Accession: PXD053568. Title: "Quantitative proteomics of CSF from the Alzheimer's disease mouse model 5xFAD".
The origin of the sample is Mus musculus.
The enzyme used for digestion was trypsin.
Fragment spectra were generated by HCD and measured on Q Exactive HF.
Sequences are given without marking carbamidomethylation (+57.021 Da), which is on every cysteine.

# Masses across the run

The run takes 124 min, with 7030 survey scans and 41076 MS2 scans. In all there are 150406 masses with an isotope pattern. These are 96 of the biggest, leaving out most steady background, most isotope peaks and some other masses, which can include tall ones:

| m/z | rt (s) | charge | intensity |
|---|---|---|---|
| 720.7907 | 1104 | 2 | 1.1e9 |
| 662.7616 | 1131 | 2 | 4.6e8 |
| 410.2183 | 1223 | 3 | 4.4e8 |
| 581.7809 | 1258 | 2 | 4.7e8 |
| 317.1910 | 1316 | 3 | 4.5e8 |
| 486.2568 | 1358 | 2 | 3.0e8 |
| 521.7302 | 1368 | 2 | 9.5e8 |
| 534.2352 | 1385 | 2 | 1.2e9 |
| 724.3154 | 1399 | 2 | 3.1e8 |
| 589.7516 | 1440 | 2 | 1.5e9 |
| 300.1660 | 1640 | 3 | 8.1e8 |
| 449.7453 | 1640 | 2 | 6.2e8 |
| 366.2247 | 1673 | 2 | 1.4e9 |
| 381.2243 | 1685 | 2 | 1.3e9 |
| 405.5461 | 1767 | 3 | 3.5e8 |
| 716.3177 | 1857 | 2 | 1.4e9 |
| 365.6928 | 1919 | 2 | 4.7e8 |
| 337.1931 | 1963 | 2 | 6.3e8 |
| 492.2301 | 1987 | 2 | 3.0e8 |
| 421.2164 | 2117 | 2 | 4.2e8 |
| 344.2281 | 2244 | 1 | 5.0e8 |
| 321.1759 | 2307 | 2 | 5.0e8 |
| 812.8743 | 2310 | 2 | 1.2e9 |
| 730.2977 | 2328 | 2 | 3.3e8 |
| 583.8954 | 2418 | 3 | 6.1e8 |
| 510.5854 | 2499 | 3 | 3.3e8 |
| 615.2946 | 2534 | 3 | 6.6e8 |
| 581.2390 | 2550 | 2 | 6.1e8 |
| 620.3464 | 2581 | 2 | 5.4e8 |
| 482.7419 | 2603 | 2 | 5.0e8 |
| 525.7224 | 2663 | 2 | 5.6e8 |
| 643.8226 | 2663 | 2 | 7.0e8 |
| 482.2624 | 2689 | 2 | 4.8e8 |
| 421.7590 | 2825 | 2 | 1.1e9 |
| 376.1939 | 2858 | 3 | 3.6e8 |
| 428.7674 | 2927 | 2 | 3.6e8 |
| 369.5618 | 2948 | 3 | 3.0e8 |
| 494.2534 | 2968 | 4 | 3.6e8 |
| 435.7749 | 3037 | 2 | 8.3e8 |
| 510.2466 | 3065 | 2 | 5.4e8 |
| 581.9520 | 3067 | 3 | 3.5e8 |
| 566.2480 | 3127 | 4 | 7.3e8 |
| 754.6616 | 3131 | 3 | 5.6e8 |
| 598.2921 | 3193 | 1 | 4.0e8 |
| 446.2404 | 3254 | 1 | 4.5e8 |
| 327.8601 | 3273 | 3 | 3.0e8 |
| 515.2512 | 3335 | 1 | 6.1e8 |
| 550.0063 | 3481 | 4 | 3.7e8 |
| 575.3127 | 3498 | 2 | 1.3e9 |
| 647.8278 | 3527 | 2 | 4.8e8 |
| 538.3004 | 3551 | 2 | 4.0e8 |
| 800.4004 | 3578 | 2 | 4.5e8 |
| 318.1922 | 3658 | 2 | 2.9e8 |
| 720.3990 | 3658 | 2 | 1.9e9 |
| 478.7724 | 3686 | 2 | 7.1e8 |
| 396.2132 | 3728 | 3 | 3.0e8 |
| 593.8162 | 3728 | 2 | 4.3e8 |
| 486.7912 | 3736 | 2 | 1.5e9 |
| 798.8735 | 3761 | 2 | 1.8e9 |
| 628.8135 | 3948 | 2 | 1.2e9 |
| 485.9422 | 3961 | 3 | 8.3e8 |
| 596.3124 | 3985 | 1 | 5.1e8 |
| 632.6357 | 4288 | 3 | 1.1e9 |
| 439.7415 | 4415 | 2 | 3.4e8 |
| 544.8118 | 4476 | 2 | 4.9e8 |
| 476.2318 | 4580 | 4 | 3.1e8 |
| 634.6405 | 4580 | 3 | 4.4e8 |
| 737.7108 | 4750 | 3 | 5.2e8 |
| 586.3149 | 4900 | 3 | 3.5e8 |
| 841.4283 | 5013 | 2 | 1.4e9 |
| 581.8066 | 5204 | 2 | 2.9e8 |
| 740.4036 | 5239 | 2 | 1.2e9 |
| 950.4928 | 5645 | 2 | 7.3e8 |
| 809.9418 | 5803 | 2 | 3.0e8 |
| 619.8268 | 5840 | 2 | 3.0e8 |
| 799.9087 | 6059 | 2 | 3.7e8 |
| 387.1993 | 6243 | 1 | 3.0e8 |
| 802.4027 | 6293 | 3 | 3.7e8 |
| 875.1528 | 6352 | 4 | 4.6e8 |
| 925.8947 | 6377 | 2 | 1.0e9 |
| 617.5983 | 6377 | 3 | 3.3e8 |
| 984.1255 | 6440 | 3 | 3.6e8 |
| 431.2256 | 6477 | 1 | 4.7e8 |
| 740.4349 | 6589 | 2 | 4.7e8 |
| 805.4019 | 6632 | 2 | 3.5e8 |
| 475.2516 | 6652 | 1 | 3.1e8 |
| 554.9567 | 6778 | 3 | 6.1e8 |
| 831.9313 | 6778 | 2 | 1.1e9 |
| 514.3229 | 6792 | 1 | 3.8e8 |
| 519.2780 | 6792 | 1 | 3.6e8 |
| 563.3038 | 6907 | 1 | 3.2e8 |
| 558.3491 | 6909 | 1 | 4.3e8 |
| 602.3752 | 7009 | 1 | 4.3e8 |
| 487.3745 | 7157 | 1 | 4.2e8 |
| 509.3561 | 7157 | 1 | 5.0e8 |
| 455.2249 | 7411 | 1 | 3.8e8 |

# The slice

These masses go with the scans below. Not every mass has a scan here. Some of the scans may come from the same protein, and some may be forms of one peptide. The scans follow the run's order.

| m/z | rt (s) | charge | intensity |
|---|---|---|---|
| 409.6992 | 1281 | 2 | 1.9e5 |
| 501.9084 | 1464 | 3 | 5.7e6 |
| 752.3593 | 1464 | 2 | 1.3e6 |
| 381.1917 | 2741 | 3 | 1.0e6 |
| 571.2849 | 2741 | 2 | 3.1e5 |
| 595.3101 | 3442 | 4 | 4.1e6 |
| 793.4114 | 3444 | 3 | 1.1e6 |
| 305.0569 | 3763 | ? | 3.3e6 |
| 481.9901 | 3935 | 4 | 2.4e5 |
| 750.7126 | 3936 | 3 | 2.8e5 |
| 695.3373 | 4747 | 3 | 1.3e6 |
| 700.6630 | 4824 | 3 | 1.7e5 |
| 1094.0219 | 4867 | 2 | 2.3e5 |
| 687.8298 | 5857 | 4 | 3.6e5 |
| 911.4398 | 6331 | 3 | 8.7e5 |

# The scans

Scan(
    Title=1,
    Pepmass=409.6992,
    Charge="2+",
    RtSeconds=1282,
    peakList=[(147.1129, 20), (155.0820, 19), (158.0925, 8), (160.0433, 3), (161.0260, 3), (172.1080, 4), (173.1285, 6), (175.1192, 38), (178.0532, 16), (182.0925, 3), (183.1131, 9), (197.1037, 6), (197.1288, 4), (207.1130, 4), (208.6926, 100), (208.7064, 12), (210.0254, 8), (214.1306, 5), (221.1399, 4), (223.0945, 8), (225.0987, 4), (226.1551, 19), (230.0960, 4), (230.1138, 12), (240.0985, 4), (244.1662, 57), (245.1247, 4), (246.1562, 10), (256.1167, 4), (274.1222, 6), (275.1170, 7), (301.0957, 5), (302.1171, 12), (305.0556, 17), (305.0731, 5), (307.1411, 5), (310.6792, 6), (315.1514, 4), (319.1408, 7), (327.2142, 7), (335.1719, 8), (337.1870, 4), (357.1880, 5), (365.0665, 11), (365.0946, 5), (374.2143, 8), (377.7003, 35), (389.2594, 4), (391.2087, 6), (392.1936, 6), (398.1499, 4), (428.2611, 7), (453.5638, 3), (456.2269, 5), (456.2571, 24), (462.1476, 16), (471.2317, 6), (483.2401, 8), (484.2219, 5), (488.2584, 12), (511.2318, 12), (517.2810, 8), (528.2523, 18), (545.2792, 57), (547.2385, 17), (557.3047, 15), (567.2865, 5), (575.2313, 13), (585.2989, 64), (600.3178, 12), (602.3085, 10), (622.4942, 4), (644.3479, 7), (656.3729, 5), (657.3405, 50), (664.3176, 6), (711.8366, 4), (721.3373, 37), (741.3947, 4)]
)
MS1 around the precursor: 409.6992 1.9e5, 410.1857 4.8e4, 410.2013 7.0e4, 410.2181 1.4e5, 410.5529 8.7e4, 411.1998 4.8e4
What it could be:
1. PGM(+15.99)CLPK (confidence 99%)
From: Semaphorin-7A (Sema7a, Q9QUR8)
Annotated peaks:
y1: 147.11
y2: 244.17
y4: 517.28
y5: 664.32
y6: 721.34
b2: 155.08
b3: 302.12
b4: 462.15
b5: 575.23
y2-H2O: 226.16
y5-CH4SO: 600.32
y6-CH4SO: 657.34
b4-CH4SO: 398.15
b5-CH4SO: 511.23
a3: 274.12
a5: 547.24
p-CH4SO(2+): 377.70

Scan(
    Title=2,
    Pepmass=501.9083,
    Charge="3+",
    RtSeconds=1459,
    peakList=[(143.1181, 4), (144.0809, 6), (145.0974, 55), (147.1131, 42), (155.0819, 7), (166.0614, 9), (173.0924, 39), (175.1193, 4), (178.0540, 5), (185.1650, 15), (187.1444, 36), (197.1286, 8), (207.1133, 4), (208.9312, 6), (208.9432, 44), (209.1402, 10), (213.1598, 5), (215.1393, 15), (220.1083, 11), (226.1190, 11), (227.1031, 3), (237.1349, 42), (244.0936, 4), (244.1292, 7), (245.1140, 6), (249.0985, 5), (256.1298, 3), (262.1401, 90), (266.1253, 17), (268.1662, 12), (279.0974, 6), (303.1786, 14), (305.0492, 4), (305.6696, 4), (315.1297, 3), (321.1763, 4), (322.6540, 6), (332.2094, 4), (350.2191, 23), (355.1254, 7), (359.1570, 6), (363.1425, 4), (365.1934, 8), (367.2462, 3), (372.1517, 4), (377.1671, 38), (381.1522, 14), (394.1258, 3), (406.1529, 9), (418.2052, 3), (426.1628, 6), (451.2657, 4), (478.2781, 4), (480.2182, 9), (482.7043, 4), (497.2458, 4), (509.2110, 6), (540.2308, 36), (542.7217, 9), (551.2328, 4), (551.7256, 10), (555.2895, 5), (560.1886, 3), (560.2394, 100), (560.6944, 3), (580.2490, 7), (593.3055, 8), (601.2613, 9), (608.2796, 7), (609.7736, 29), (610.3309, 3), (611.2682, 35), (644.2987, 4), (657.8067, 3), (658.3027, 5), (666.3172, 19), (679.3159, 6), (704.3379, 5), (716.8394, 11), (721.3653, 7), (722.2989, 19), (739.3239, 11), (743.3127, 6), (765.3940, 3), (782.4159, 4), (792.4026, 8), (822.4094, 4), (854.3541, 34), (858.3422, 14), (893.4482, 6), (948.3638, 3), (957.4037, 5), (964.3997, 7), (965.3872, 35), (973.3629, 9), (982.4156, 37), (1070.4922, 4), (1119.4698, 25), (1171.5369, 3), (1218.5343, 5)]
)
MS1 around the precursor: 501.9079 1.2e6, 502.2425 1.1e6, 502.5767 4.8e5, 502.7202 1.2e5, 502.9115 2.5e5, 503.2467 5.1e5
What it could be:
1. ATIVHQDQAYDDK (confidence 99%)
From: Semaphorin-7A (Sema7a, Q9QUR8)
Annotated peaks:
y1: 147.11
y2: 262.14
y3: 377.17
y4: 540.23
y5: 611.27
y6: 739.32
y7: 854.35
y8: 982.42
y9: 1119.47
y9(2+): 560.24
y10: 1218.53
y10(2+): 609.77
y11(2+): 666.32
y12(2+): 716.84
b2: 173.09
b7: 765.39
b8: 893.45
y2-H2O: 244.13
y2-NH3: 245.11
y3-H2O: 359.16
y6-NH3: 722.30
y8-H2O: 964.40
y8-NH3: 965.39
y8-H2O(2+): 482.70
y9-H2O(2+): 551.23
y9-NH3(2+): 551.73
y10-NH3(2+): 601.26
y11-NH3(2+): 657.81
b2-H2O: 155.08
b3-H2O: 268.17
a2: 145.10
internal IV-CO: 185.17
internal TI-CO: 187.14
internal TI-H2O: 197.13
internal VH-CO: 209.14
internal IV: 213.16
internal TI: 215.14
internal VH: 237.13
internal QD: 244.09
internal HQ: 266.13
internal YD: 279.10
internal DQA: 315.13
internal IVH: 350.22
internal VHQ: 365.19
internal QDQ: 372.15
internal HQD: 381.15
internal YDD: 394.13
internal TIVH: 451.27
internal IVHQ: 478.28
internal VHQD: 480.22
internal HQDQ: 509.21
y11-NH3(2+) isotope: 658.30

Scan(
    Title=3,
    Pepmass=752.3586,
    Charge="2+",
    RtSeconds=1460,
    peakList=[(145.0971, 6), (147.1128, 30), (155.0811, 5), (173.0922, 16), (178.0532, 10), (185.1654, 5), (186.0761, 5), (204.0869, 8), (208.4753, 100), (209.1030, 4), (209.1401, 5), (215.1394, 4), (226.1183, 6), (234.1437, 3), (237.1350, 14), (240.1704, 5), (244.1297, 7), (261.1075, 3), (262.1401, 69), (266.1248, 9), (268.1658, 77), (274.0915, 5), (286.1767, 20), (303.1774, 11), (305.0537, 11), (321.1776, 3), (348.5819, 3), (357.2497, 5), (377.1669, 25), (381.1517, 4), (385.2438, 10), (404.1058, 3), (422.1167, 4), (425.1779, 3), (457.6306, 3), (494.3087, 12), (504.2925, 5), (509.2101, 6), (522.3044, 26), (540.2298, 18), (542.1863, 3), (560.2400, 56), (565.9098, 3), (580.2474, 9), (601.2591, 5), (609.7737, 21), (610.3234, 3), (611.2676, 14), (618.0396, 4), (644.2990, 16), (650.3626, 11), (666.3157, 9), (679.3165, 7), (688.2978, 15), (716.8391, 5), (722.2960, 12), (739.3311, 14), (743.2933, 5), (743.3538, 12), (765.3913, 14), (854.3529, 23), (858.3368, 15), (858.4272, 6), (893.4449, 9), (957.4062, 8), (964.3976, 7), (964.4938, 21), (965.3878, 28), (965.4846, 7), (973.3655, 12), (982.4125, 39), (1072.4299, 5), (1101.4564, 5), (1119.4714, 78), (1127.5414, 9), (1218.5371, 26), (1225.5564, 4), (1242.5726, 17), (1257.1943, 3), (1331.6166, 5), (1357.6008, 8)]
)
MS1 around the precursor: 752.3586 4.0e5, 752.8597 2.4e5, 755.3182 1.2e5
The same neutral mass as scan 2, at another charge and at about the same time. The peaks in common include that scan's y7, y8, y9, y9(2+), y10, y10(2+), y11(2+) and y12(2+).
What it could be:
1. ATIVHQDQAYDDK (confidence 99%)
From: Semaphorin-7A (Sema7a, Q9QUR8)
Annotated peaks:
y1: 147.11
y2: 262.14
y3: 377.17
y4: 540.23
y5: 611.27
y6: 739.33
y7: 854.35
y8: 982.41
y9: 1119.47
y9(2+): 560.24
y10: 1218.54
y10(2+): 609.77
y11: 1331.62
y11(2+): 666.32
y12(2+): 716.84
b2: 173.09
b3: 286.18
b4: 385.24
b5: 522.30
b6: 650.36
b7: 765.39
b8: 893.44
b9: 964.49
b10: 1127.54
b11: 1242.57
b12: 1357.60
y2-H2O: 244.13
y6-NH3: 722.30
y8-H2O: 964.40
y8-NH3: 965.39
y9-H2O: 1101.46
y10-NH3(2+): 601.26
b2-H2O: 155.08
b3-H2O: 268.17
b5-H2O: 504.29
b11-NH3: 1225.56
a2: 145.10
a4: 357.25
a5: 494.31
p-H2O(2+): 743.35
internal VH-CO: 209.14
internal TI: 215.14
internal VH: 237.14
internal HQ: 266.12
internal HQD: 381.15
internal HQDQ: 509.21

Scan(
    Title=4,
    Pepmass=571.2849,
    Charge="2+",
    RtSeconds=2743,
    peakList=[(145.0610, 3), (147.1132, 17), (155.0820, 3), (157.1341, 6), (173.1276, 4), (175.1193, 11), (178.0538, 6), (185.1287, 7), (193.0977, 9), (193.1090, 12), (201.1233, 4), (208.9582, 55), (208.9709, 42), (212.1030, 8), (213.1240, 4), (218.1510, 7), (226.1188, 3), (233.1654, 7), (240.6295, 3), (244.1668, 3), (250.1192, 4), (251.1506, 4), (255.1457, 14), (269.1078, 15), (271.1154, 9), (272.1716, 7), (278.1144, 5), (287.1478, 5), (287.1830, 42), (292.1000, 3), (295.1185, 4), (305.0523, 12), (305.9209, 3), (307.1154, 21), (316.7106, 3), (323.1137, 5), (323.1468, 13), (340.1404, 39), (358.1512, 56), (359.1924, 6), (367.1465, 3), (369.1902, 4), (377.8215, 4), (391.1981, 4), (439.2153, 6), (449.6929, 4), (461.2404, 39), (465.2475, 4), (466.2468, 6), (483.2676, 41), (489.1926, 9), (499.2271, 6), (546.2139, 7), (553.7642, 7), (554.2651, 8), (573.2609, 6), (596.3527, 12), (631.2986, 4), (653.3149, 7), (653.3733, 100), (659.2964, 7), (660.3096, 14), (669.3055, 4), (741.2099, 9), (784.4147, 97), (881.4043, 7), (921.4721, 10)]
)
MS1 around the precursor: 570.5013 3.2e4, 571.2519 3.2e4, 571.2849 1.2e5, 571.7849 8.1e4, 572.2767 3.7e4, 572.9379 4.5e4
What it could be:
1. GYHMGLPNPR (confidence 99%)
From: Semaphorin-7A (Sema7a, Q9QUR8)
Annotated peaks:
y1: 175.12
y2: 272.17
y4: 483.27
y5: 596.35
y6: 653.37
y7: 784.41
y8: 921.47
y8(2+): 461.24
b3: 358.15
b4: 489.19
b5: 546.21
b6: 659.30
y2-NH3: 255.15
y3-NH3: 369.19
b3-H2O: 340.14
a2: 193.10
a6: 631.30
internal PN: 212.10
internal HM: 269.11
internal HMGL: 439.22

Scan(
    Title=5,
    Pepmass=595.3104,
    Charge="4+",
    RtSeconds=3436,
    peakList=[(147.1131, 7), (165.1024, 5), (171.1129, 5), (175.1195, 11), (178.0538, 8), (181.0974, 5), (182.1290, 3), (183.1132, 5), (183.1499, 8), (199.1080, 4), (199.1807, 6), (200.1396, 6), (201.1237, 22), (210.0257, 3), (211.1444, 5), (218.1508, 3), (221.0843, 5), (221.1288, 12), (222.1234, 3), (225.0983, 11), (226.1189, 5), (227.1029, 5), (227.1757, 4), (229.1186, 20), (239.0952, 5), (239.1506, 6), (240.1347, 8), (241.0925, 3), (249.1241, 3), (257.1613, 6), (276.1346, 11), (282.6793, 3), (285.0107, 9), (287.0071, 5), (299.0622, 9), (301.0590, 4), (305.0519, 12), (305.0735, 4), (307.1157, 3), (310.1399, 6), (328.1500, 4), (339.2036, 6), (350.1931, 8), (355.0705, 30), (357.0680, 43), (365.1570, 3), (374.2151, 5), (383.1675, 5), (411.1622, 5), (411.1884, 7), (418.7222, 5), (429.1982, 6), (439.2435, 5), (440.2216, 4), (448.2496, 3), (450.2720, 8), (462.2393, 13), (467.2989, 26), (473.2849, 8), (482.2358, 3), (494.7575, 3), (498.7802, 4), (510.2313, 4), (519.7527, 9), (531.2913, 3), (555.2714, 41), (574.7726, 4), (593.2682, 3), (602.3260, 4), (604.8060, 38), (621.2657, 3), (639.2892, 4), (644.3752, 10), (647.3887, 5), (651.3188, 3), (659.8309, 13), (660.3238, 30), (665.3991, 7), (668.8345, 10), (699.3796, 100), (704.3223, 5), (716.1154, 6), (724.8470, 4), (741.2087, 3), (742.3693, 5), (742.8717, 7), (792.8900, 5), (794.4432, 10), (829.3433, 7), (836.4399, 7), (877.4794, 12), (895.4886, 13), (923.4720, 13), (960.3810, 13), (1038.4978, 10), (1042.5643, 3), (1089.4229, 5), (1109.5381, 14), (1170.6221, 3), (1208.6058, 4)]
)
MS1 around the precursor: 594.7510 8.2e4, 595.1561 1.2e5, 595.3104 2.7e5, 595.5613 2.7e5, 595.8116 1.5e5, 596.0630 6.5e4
What it could be:
1. KQPIPTETFQVADSHPEVAQR (confidence 99%)
From: Semaphorin-7A (Sema7a, Q9QUR8)
Annotated peaks:
y1: 175.12
y3: 374.22
y4: 473.28
y5: 602.33
y6: 699.38
y6(2+): 350.19
y7: 836.44
y7(2+): 418.72
y8: 923.47
y8(2+): 462.24
y9: 1038.50
y9(2+): 519.75
y10: 1109.54
y10(2+): 555.27
y11: 1208.61
y11(2+): 604.81
y12(2+): 668.83
y13(2+): 742.37
y14(2+): 792.89
b2: 257.16
b4: 467.30
b5(2+): 282.68
b6: 665.40
b7: 794.44
b8: 895.49
b8(2+): 448.25
b9: 1042.56
b10: 1170.62
y12-H2O(2+): 659.83
y12-NH3(2+): 660.32
b2-H2O: 239.15
b2-NH3: 240.13
b4-NH3: 450.27
b6-H2O: 647.39
b8-H2O: 877.48
b8-H2O(2+): 439.24
internal VA: 171.11
internal PT-H2O: 181.10
internal PI-CO: 183.15
internal PT: 199.11
internal EV-CO: 201.12
internal PI: 211.14
internal TF-CO: 221.13
internal SH: 225.10
internal QP: 226.12
internal PE: 227.10
internal EV: 229.12
internal TF: 249.12
internal FQ: 276.13
internal PTE-H2O: 310.14
internal PTE: 328.15
internal QPI: 339.20
internal ADSH: 411.16
internal PTET: 429.20
internal PTETFQ: 704.32
y13(2+) isotope: 742.87

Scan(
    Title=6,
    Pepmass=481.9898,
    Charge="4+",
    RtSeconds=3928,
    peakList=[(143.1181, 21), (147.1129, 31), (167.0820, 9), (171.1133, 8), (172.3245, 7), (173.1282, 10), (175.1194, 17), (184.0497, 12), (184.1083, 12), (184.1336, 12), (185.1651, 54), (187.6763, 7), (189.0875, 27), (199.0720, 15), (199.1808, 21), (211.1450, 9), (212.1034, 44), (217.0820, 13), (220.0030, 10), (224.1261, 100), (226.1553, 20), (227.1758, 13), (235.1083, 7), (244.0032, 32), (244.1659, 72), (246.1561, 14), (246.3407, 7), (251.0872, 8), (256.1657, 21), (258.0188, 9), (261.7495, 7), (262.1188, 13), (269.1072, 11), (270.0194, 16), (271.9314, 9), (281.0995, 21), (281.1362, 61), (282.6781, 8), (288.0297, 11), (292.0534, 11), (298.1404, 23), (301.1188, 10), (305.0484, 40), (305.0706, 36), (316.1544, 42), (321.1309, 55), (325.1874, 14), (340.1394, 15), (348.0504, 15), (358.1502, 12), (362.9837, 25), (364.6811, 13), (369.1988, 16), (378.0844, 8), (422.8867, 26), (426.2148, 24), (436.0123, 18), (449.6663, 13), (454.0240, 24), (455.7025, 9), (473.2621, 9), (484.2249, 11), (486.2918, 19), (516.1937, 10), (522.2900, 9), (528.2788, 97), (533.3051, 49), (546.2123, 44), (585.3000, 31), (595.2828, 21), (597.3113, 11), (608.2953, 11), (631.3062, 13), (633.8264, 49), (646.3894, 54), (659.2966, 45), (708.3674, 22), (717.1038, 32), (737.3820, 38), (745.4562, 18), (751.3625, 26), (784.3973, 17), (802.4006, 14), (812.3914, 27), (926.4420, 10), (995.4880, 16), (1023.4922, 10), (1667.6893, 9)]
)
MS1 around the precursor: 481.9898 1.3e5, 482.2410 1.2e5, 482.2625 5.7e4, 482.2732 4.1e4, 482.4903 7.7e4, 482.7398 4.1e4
Compared with scan 4, the neutral mass is about 783.37 Da heavier. Recurring here: scan 4's b3, b5 and b6.
What it could be:
1. GYHMGLPNPRPGMCLPK (confidence 99%)
From: Semaphorin-7A (Sema7a, Q9QUR8)
Annotated peaks:
y1: 147.11
y2: 244.17
y7: 802.40
y9(2+): 528.28
y10(2+): 585.30
y11(2+): 633.83
y11(3+): 422.89
y14(2+): 784.40
b3: 358.15
b5: 546.21
b6: 659.30
b9(2+): 484.22
y2-H2O: 226.16
y5-NH3(2+): 316.15
b3-H2O: 340.14
a6: 631.31
internal LPN: 325.19

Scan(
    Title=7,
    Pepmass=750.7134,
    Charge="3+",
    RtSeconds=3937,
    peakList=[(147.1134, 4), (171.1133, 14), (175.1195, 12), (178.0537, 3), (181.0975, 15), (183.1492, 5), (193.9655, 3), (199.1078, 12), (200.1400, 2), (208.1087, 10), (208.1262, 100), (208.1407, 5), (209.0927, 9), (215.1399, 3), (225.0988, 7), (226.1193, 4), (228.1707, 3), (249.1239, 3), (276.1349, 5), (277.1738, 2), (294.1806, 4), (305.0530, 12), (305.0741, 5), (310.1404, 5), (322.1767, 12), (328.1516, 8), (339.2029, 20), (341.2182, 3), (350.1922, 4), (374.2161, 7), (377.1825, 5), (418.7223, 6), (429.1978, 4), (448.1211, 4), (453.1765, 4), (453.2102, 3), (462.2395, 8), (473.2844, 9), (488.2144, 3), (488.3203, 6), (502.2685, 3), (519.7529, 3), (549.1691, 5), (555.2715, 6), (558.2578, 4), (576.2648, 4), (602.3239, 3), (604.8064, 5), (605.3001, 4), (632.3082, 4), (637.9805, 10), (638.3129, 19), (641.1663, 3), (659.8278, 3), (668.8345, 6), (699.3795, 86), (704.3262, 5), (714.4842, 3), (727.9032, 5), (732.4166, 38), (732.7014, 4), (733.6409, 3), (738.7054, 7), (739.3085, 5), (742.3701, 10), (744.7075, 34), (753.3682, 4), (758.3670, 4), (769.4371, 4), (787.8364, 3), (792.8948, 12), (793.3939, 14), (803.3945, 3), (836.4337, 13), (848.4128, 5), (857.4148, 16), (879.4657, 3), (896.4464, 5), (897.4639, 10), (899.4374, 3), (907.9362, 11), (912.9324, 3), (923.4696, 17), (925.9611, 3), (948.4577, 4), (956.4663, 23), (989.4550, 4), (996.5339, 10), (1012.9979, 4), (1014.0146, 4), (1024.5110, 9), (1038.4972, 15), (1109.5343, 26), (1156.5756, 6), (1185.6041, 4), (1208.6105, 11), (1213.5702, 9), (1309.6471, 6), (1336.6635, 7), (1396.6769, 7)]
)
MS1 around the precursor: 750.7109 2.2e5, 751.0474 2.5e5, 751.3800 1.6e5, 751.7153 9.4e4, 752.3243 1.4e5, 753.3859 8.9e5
Relative to scan 5, the neutral mass is about 128.09 Da lighter. Recurring here: that scan's y9(2+), y10, y10(2+), y11, y11(2+), y12(2+), y13(2+) and y14(2+). Shifted by that mass: that scan's b4 to 339.20 (b3 here).
What it could be:
1. QPIPTETFQVADSHPEVAQR (confidence 99%)
From: Semaphorin-7A (Sema7a, Q9QUR8)
Annotated peaks:
y1: 175.12
y3: 374.22
y4: 473.28
y5: 602.32
y6: 699.38
y6(2+): 350.19
y7: 836.43
y7(2+): 418.72
y8: 923.47
y8(2+): 462.24
y9: 1038.50
y9(2+): 519.75
y10: 1109.53
y10(2+): 555.27
y11: 1208.61
y11(2+): 604.81
y12: 1336.66
y12(2+): 668.83
y13(2+): 742.37
y14(2+): 792.89
y15(2+): 857.41
y16(2+): 907.94
y17(2+): 956.47
y17(3+): 637.98
y18(2+): 1013.00
b2: 226.12
b3: 339.20
y12-H2O(2+): 659.83
y15-H2O(2+): 848.41
b2-H2O: 208.11
b2-NH3: 209.09
b3-NH3: 322.18
b8-H2O: 896.45
b9-H2O: 1024.51
b12-H2O: 1309.65
b13-H2O: 1396.68
p-H2O(3+): 744.71
internal VA: 171.11
internal PT-H2O: 181.10
internal PT: 199.11
internal SH: 225.10
internal TF: 249.12
internal FQ: 276.13
internal PTE-H2O: 310.14
internal PTE: 328.15
internal TFQ: 377.18
internal PTET: 429.20
internal PTETF: 576.26
internal PTETFQ: 704.33
y17(3+) isotope: 638.31
y14(2+) isotope: 793.39

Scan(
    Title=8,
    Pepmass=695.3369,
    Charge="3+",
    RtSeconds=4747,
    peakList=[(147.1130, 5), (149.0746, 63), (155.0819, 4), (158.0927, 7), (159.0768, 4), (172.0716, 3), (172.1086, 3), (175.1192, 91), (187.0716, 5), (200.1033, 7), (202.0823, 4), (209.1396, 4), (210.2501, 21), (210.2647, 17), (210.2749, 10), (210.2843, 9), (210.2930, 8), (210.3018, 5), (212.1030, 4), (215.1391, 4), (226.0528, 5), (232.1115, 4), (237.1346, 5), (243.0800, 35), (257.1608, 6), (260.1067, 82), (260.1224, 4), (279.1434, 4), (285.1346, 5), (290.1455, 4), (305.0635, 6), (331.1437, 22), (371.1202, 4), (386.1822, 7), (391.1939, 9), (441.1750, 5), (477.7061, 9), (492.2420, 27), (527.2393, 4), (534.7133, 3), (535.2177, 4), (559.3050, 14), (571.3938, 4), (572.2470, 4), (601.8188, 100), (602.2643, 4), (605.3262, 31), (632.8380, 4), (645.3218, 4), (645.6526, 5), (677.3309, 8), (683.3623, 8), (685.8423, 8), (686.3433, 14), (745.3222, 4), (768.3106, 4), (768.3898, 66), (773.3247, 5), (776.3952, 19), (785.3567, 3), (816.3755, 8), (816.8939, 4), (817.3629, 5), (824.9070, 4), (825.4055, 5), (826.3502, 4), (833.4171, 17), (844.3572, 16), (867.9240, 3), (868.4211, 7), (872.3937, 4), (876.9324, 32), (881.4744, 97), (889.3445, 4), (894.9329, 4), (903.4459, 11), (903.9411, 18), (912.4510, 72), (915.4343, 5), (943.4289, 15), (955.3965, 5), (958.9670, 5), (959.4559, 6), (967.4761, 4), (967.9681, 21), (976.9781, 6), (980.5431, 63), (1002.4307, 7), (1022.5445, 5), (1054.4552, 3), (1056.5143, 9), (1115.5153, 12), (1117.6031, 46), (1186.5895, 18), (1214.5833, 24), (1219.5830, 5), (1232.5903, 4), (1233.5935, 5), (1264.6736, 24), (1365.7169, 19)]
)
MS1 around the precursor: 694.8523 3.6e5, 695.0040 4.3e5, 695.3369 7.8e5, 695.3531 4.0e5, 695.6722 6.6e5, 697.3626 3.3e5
What it could be:
1. MQASNGETFHVLYLTTDR at M+1 (confidence 99%)
From: Semaphorin-7A (Sema7a, Q9QUR8)
Annotated peaks:
y1: 175.12
y2: 290.15
y3: 391.19
y4: 492.24
y5: 605.33
y6: 768.39
y7: 881.47
y8: 980.54
y9: 1117.60
y9(2+): 559.31
y10: 1264.67
y10(2+): 632.84
y11: 1365.72
y11(2+): 683.36
y13(2+): 776.40
y14(2+): 833.42
y15(2+): 876.93
y16(2+): 912.45
b2: 260.11
b3: 331.14
y1-NH3: 158.09
y14-NH3(2+): 824.91
y15-H2O(2+): 867.92
y15-NH3(2+): 868.42
y16-H2O(2+): 903.45
y16-NH3(2+): 903.94
y17-H2O(2+): 967.48
y17-NH3(2+): 967.97
b2-NH3: 243.08
a2: 232.11
internal AS: 159.08
internal NG: 172.07
internal QA-CO: 172.11
internal GE: 187.07
internal QA: 200.10
internal SN: 202.08
internal HV-CO: 209.14
internal LT: 215.14
internal HV: 237.13
internal FH: 285.13
internal TFH: 386.18
y14-NH3(2+) isotope: 825.41

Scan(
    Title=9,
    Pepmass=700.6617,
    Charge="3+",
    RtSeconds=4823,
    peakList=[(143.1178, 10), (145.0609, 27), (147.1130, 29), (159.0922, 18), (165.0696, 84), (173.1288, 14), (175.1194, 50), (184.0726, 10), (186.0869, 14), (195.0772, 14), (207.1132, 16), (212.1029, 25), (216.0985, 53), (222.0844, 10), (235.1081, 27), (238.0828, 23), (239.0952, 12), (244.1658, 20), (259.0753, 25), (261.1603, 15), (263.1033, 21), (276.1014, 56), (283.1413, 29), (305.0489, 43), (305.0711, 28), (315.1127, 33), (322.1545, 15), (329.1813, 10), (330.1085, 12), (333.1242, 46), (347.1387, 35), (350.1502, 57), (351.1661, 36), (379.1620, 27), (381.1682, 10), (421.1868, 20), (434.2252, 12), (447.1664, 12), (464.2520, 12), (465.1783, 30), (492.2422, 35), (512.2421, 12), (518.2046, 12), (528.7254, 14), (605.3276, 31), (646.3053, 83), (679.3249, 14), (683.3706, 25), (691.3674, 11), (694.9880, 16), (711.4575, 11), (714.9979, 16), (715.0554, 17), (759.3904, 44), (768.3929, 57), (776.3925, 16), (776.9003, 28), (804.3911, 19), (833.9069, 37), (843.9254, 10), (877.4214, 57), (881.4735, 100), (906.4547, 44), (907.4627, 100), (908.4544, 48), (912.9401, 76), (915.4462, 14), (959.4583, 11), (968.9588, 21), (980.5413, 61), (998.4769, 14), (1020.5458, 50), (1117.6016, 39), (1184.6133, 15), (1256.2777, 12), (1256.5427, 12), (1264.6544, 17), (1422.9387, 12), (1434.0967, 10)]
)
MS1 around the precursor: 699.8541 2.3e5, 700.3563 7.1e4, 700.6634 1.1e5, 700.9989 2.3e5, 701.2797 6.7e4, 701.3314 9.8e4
What it could be:
1. M(+15.99)QASN(+0.98)GETFHVLYLTTDR (confidence 98%)
From: Semaphorin-7A (Sema7a, Q9QUR8)
Annotated peaks:
y1: 175.12
y4: 492.24
y5: 605.33
y6: 768.39
y7: 881.47
y8: 980.54
y9: 1117.60
y13(2+): 776.39
y14(2+): 833.91
y15(2+): 877.42
y16(2+): 912.94
b2: 276.10
b3: 347.14
b2-CH4SO: 212.10
b2-NH3: 259.08
b3-CH4SO: 283.14
b3-NH3: 330.11
p-CH4SO(3+): 679.32
p-NH3(3+): 694.99
y13(2+) isotope: 776.90

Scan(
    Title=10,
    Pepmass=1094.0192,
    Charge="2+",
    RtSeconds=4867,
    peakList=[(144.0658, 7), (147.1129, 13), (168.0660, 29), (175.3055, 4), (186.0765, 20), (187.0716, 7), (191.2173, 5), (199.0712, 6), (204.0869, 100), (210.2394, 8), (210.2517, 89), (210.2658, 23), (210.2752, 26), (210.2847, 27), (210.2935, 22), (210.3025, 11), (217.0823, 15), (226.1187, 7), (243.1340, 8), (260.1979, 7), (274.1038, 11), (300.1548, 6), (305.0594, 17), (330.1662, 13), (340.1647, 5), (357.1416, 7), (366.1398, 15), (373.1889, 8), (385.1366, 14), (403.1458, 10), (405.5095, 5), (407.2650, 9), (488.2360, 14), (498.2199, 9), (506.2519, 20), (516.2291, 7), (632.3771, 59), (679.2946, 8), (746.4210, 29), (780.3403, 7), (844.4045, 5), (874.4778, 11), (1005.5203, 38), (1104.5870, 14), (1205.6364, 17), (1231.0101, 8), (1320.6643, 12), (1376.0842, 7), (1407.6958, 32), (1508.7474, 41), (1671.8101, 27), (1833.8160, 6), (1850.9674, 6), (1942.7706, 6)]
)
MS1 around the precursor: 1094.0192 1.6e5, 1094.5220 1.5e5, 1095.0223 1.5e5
What it could be:
1. GESELYTSDTVMQNPQFIK (confidence 99%)
From: Semaphorin-7A (Sema7a, Q9QUR8)
Annotated peaks:
y1: 147.11
y2: 260.20
y3: 407.27
y5: 632.38
y6: 746.42
y7: 874.48
y8: 1005.52
y9: 1104.59
y10: 1205.64
y11: 1320.66
y12: 1407.70
y13: 1508.75
y14: 1671.81
b2: 187.07
b3: 274.10
b4: 403.15
b5: 516.23
b6: 679.29
b7: 780.34
b4-H2O: 385.14
b5-H2O: 498.22
a5: 488.24
internal ES-H2O: 199.07
internal ES: 217.08
internal PQ: 226.12
internal EL: 243.13
internal SEL: 330.17
internal QNP: 340.16
internal PQF: 373.19

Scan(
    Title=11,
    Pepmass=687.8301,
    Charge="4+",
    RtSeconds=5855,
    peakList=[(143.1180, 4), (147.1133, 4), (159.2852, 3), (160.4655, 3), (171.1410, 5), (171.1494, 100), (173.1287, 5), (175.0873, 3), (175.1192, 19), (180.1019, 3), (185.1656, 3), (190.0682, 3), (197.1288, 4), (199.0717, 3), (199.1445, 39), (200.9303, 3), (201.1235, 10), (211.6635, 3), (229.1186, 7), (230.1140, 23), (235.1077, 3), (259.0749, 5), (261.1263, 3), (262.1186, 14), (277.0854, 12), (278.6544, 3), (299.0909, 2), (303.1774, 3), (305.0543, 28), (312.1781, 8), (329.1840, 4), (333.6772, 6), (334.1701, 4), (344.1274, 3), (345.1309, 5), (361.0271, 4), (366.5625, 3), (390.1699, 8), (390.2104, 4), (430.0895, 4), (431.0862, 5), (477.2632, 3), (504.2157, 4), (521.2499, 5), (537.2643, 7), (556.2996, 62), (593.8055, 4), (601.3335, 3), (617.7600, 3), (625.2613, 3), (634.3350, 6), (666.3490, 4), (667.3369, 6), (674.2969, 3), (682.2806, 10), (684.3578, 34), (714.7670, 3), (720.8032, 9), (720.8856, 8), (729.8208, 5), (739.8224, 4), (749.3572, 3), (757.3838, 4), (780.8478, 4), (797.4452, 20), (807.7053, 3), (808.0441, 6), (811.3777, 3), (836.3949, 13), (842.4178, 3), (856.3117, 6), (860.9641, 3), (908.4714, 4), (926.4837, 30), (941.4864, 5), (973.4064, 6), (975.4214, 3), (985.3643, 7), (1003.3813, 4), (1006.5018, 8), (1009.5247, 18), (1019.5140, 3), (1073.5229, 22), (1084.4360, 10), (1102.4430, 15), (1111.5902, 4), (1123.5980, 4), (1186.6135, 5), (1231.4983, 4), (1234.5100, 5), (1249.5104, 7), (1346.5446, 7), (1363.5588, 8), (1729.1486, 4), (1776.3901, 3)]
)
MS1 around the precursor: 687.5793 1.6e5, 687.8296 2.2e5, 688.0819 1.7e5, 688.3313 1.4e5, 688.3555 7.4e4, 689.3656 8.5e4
What it could be:
1. VVESGDQDHSFVFNIM(+15.99)EIQPFHR at M+1 (confidence 90%)
From: Semaphorin-7A (Sema7a, Q9QUR8)
Annotated peaks:
y1: 175.12
y2: 312.18
y4: 556.30
y4(2+): 278.65
y5: 684.36
y6: 797.45
y7: 926.48
y8: 1073.52
y8(2+): 537.26
y9: 1186.61
y9(2+): 593.81
b2: 199.14
y5-NH3: 667.34
y5-NH3(2+): 334.17
y7-H2O: 908.47
y8-CH4SO: 1009.52
a2: 171.15
internal VE-CO: 201.12
internal VE: 229.12
internal SF: 235.11
internal M(+15.99)E-H2O: 259.07
internal IM(+15.99): 261.13
internal FN: 262.12
internal M(+15.99)E: 277.09
internal IM(+15.99)E: 390.17
internal NIM(+15.99)E: 504.22

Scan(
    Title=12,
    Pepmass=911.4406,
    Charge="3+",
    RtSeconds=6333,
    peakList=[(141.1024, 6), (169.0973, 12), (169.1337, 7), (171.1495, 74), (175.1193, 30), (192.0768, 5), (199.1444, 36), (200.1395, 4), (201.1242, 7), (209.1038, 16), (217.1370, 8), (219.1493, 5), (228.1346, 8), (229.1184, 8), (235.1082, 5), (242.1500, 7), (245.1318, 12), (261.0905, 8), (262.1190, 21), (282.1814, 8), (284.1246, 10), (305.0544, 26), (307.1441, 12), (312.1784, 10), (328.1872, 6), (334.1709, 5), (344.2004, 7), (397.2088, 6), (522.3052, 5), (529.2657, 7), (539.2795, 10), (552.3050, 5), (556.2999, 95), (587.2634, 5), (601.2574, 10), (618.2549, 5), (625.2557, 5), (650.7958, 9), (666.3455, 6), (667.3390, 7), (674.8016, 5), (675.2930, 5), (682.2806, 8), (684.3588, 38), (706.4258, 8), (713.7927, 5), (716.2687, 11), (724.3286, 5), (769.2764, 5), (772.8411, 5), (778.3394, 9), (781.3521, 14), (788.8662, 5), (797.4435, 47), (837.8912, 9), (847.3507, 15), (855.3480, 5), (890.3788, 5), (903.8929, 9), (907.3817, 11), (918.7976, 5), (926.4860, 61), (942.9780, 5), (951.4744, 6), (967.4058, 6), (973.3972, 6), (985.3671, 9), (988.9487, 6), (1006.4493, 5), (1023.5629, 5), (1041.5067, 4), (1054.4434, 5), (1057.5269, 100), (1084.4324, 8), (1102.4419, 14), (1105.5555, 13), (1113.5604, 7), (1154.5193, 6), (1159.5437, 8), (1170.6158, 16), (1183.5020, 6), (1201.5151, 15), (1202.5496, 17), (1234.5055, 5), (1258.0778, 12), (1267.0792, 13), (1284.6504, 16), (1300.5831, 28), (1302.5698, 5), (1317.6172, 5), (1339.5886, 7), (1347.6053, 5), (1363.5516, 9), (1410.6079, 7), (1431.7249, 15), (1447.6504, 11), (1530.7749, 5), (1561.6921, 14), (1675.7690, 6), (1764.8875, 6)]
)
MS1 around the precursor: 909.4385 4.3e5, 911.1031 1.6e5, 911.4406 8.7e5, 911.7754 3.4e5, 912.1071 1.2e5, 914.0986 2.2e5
What it could be:
1. VVESGDQDHSFVFNIMEIQPFHR at M+1 (confidence 99%)
From: Semaphorin-7A (Sema7a, Q9QUR8)
Annotated peaks:
y1: 175.12
y2: 312.18
y4: 556.30
y5: 684.36
y6: 797.44
y7: 926.49
y8: 1057.53
y8(2+): 529.27
y9: 1170.62
y10: 1284.65
y11: 1431.72
y12: 1530.77
y14: 1764.89
y15(2+): 951.47
y20(2+): 1202.55
y21(2+): 1267.08
b2: 199.14
b3: 328.19
b6: 587.26
b9: 967.41
b10: 1054.44
b11: 1201.52
b11(2+): 601.26
b12: 1300.58
b12(2+): 650.80
b13: 1447.65
b13(2+): 724.33
b14: 1561.69
b14(2+): 781.35
b15(2+): 837.89
y4-NH3: 539.28
y5-NH3: 667.34
y5-NH3(2+): 334.17
y21-H2O(2+): 1258.08
b4-H2O: 397.21
b11-H2O: 1183.50
b14-NH3(2+): 772.84
a2: 171.15
internal NI-CO: 200.14
internal VE-CO: 201.12
internal IM-CO: 217.14
internal NI: 228.13
internal VE: 229.12
internal SF: 235.11
internal IQ: 242.15
internal IM: 245.13
internal ME: 261.09
internal FN: 262.12

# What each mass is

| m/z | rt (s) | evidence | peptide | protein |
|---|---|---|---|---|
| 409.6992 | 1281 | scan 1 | PGM(+15.99)CLPK | Sema7a |
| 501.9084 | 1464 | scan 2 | ATIVHQDQAYDDK | Sema7a |
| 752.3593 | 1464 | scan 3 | ATIVHQDQAYDDK | Sema7a |
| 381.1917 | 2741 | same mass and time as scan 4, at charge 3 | GYHMGLPNPR | Sema7a |
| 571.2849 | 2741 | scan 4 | GYHMGLPNPR | Sema7a |
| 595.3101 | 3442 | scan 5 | KQPIPTETFQVADSHPEVAQR | Sema7a |
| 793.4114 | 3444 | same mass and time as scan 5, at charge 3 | KQPIPTETFQVADSHPEVAQR | Sema7a |
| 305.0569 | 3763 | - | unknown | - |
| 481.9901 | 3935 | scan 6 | GYHMGLPNPRPGMCLPK | Sema7a |
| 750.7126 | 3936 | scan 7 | QPIPTETFQVADSHPEVAQR | Sema7a |
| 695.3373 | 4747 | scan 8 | MQASNGETFHVLYLTTDR at M+1 | Sema7a |
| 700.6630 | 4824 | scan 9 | M(+15.99)QASN(+0.98)GETFHVLYLTTDR | Sema7a |
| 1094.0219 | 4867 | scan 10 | GESELYTSDTVMQNPQFIK | Sema7a |
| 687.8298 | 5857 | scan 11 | VVESGDQDHSFVFNIM(+15.99)EIQPFHR at M+1 | Sema7a |
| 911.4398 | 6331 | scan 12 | VVESGDQDHSFVFNIMEIQPFHR at M+1 | Sema7a |

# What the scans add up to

- Scans 1, 2, 3, 4, 5, 6, 7, 8, 9, 10, 11 and 12: 9 peptides of Semaphorin-7A (Sema7a, Q9QUR8). These scans cover residues 206-237, 351-388, 414-431 and 437-459 of its 664 residues.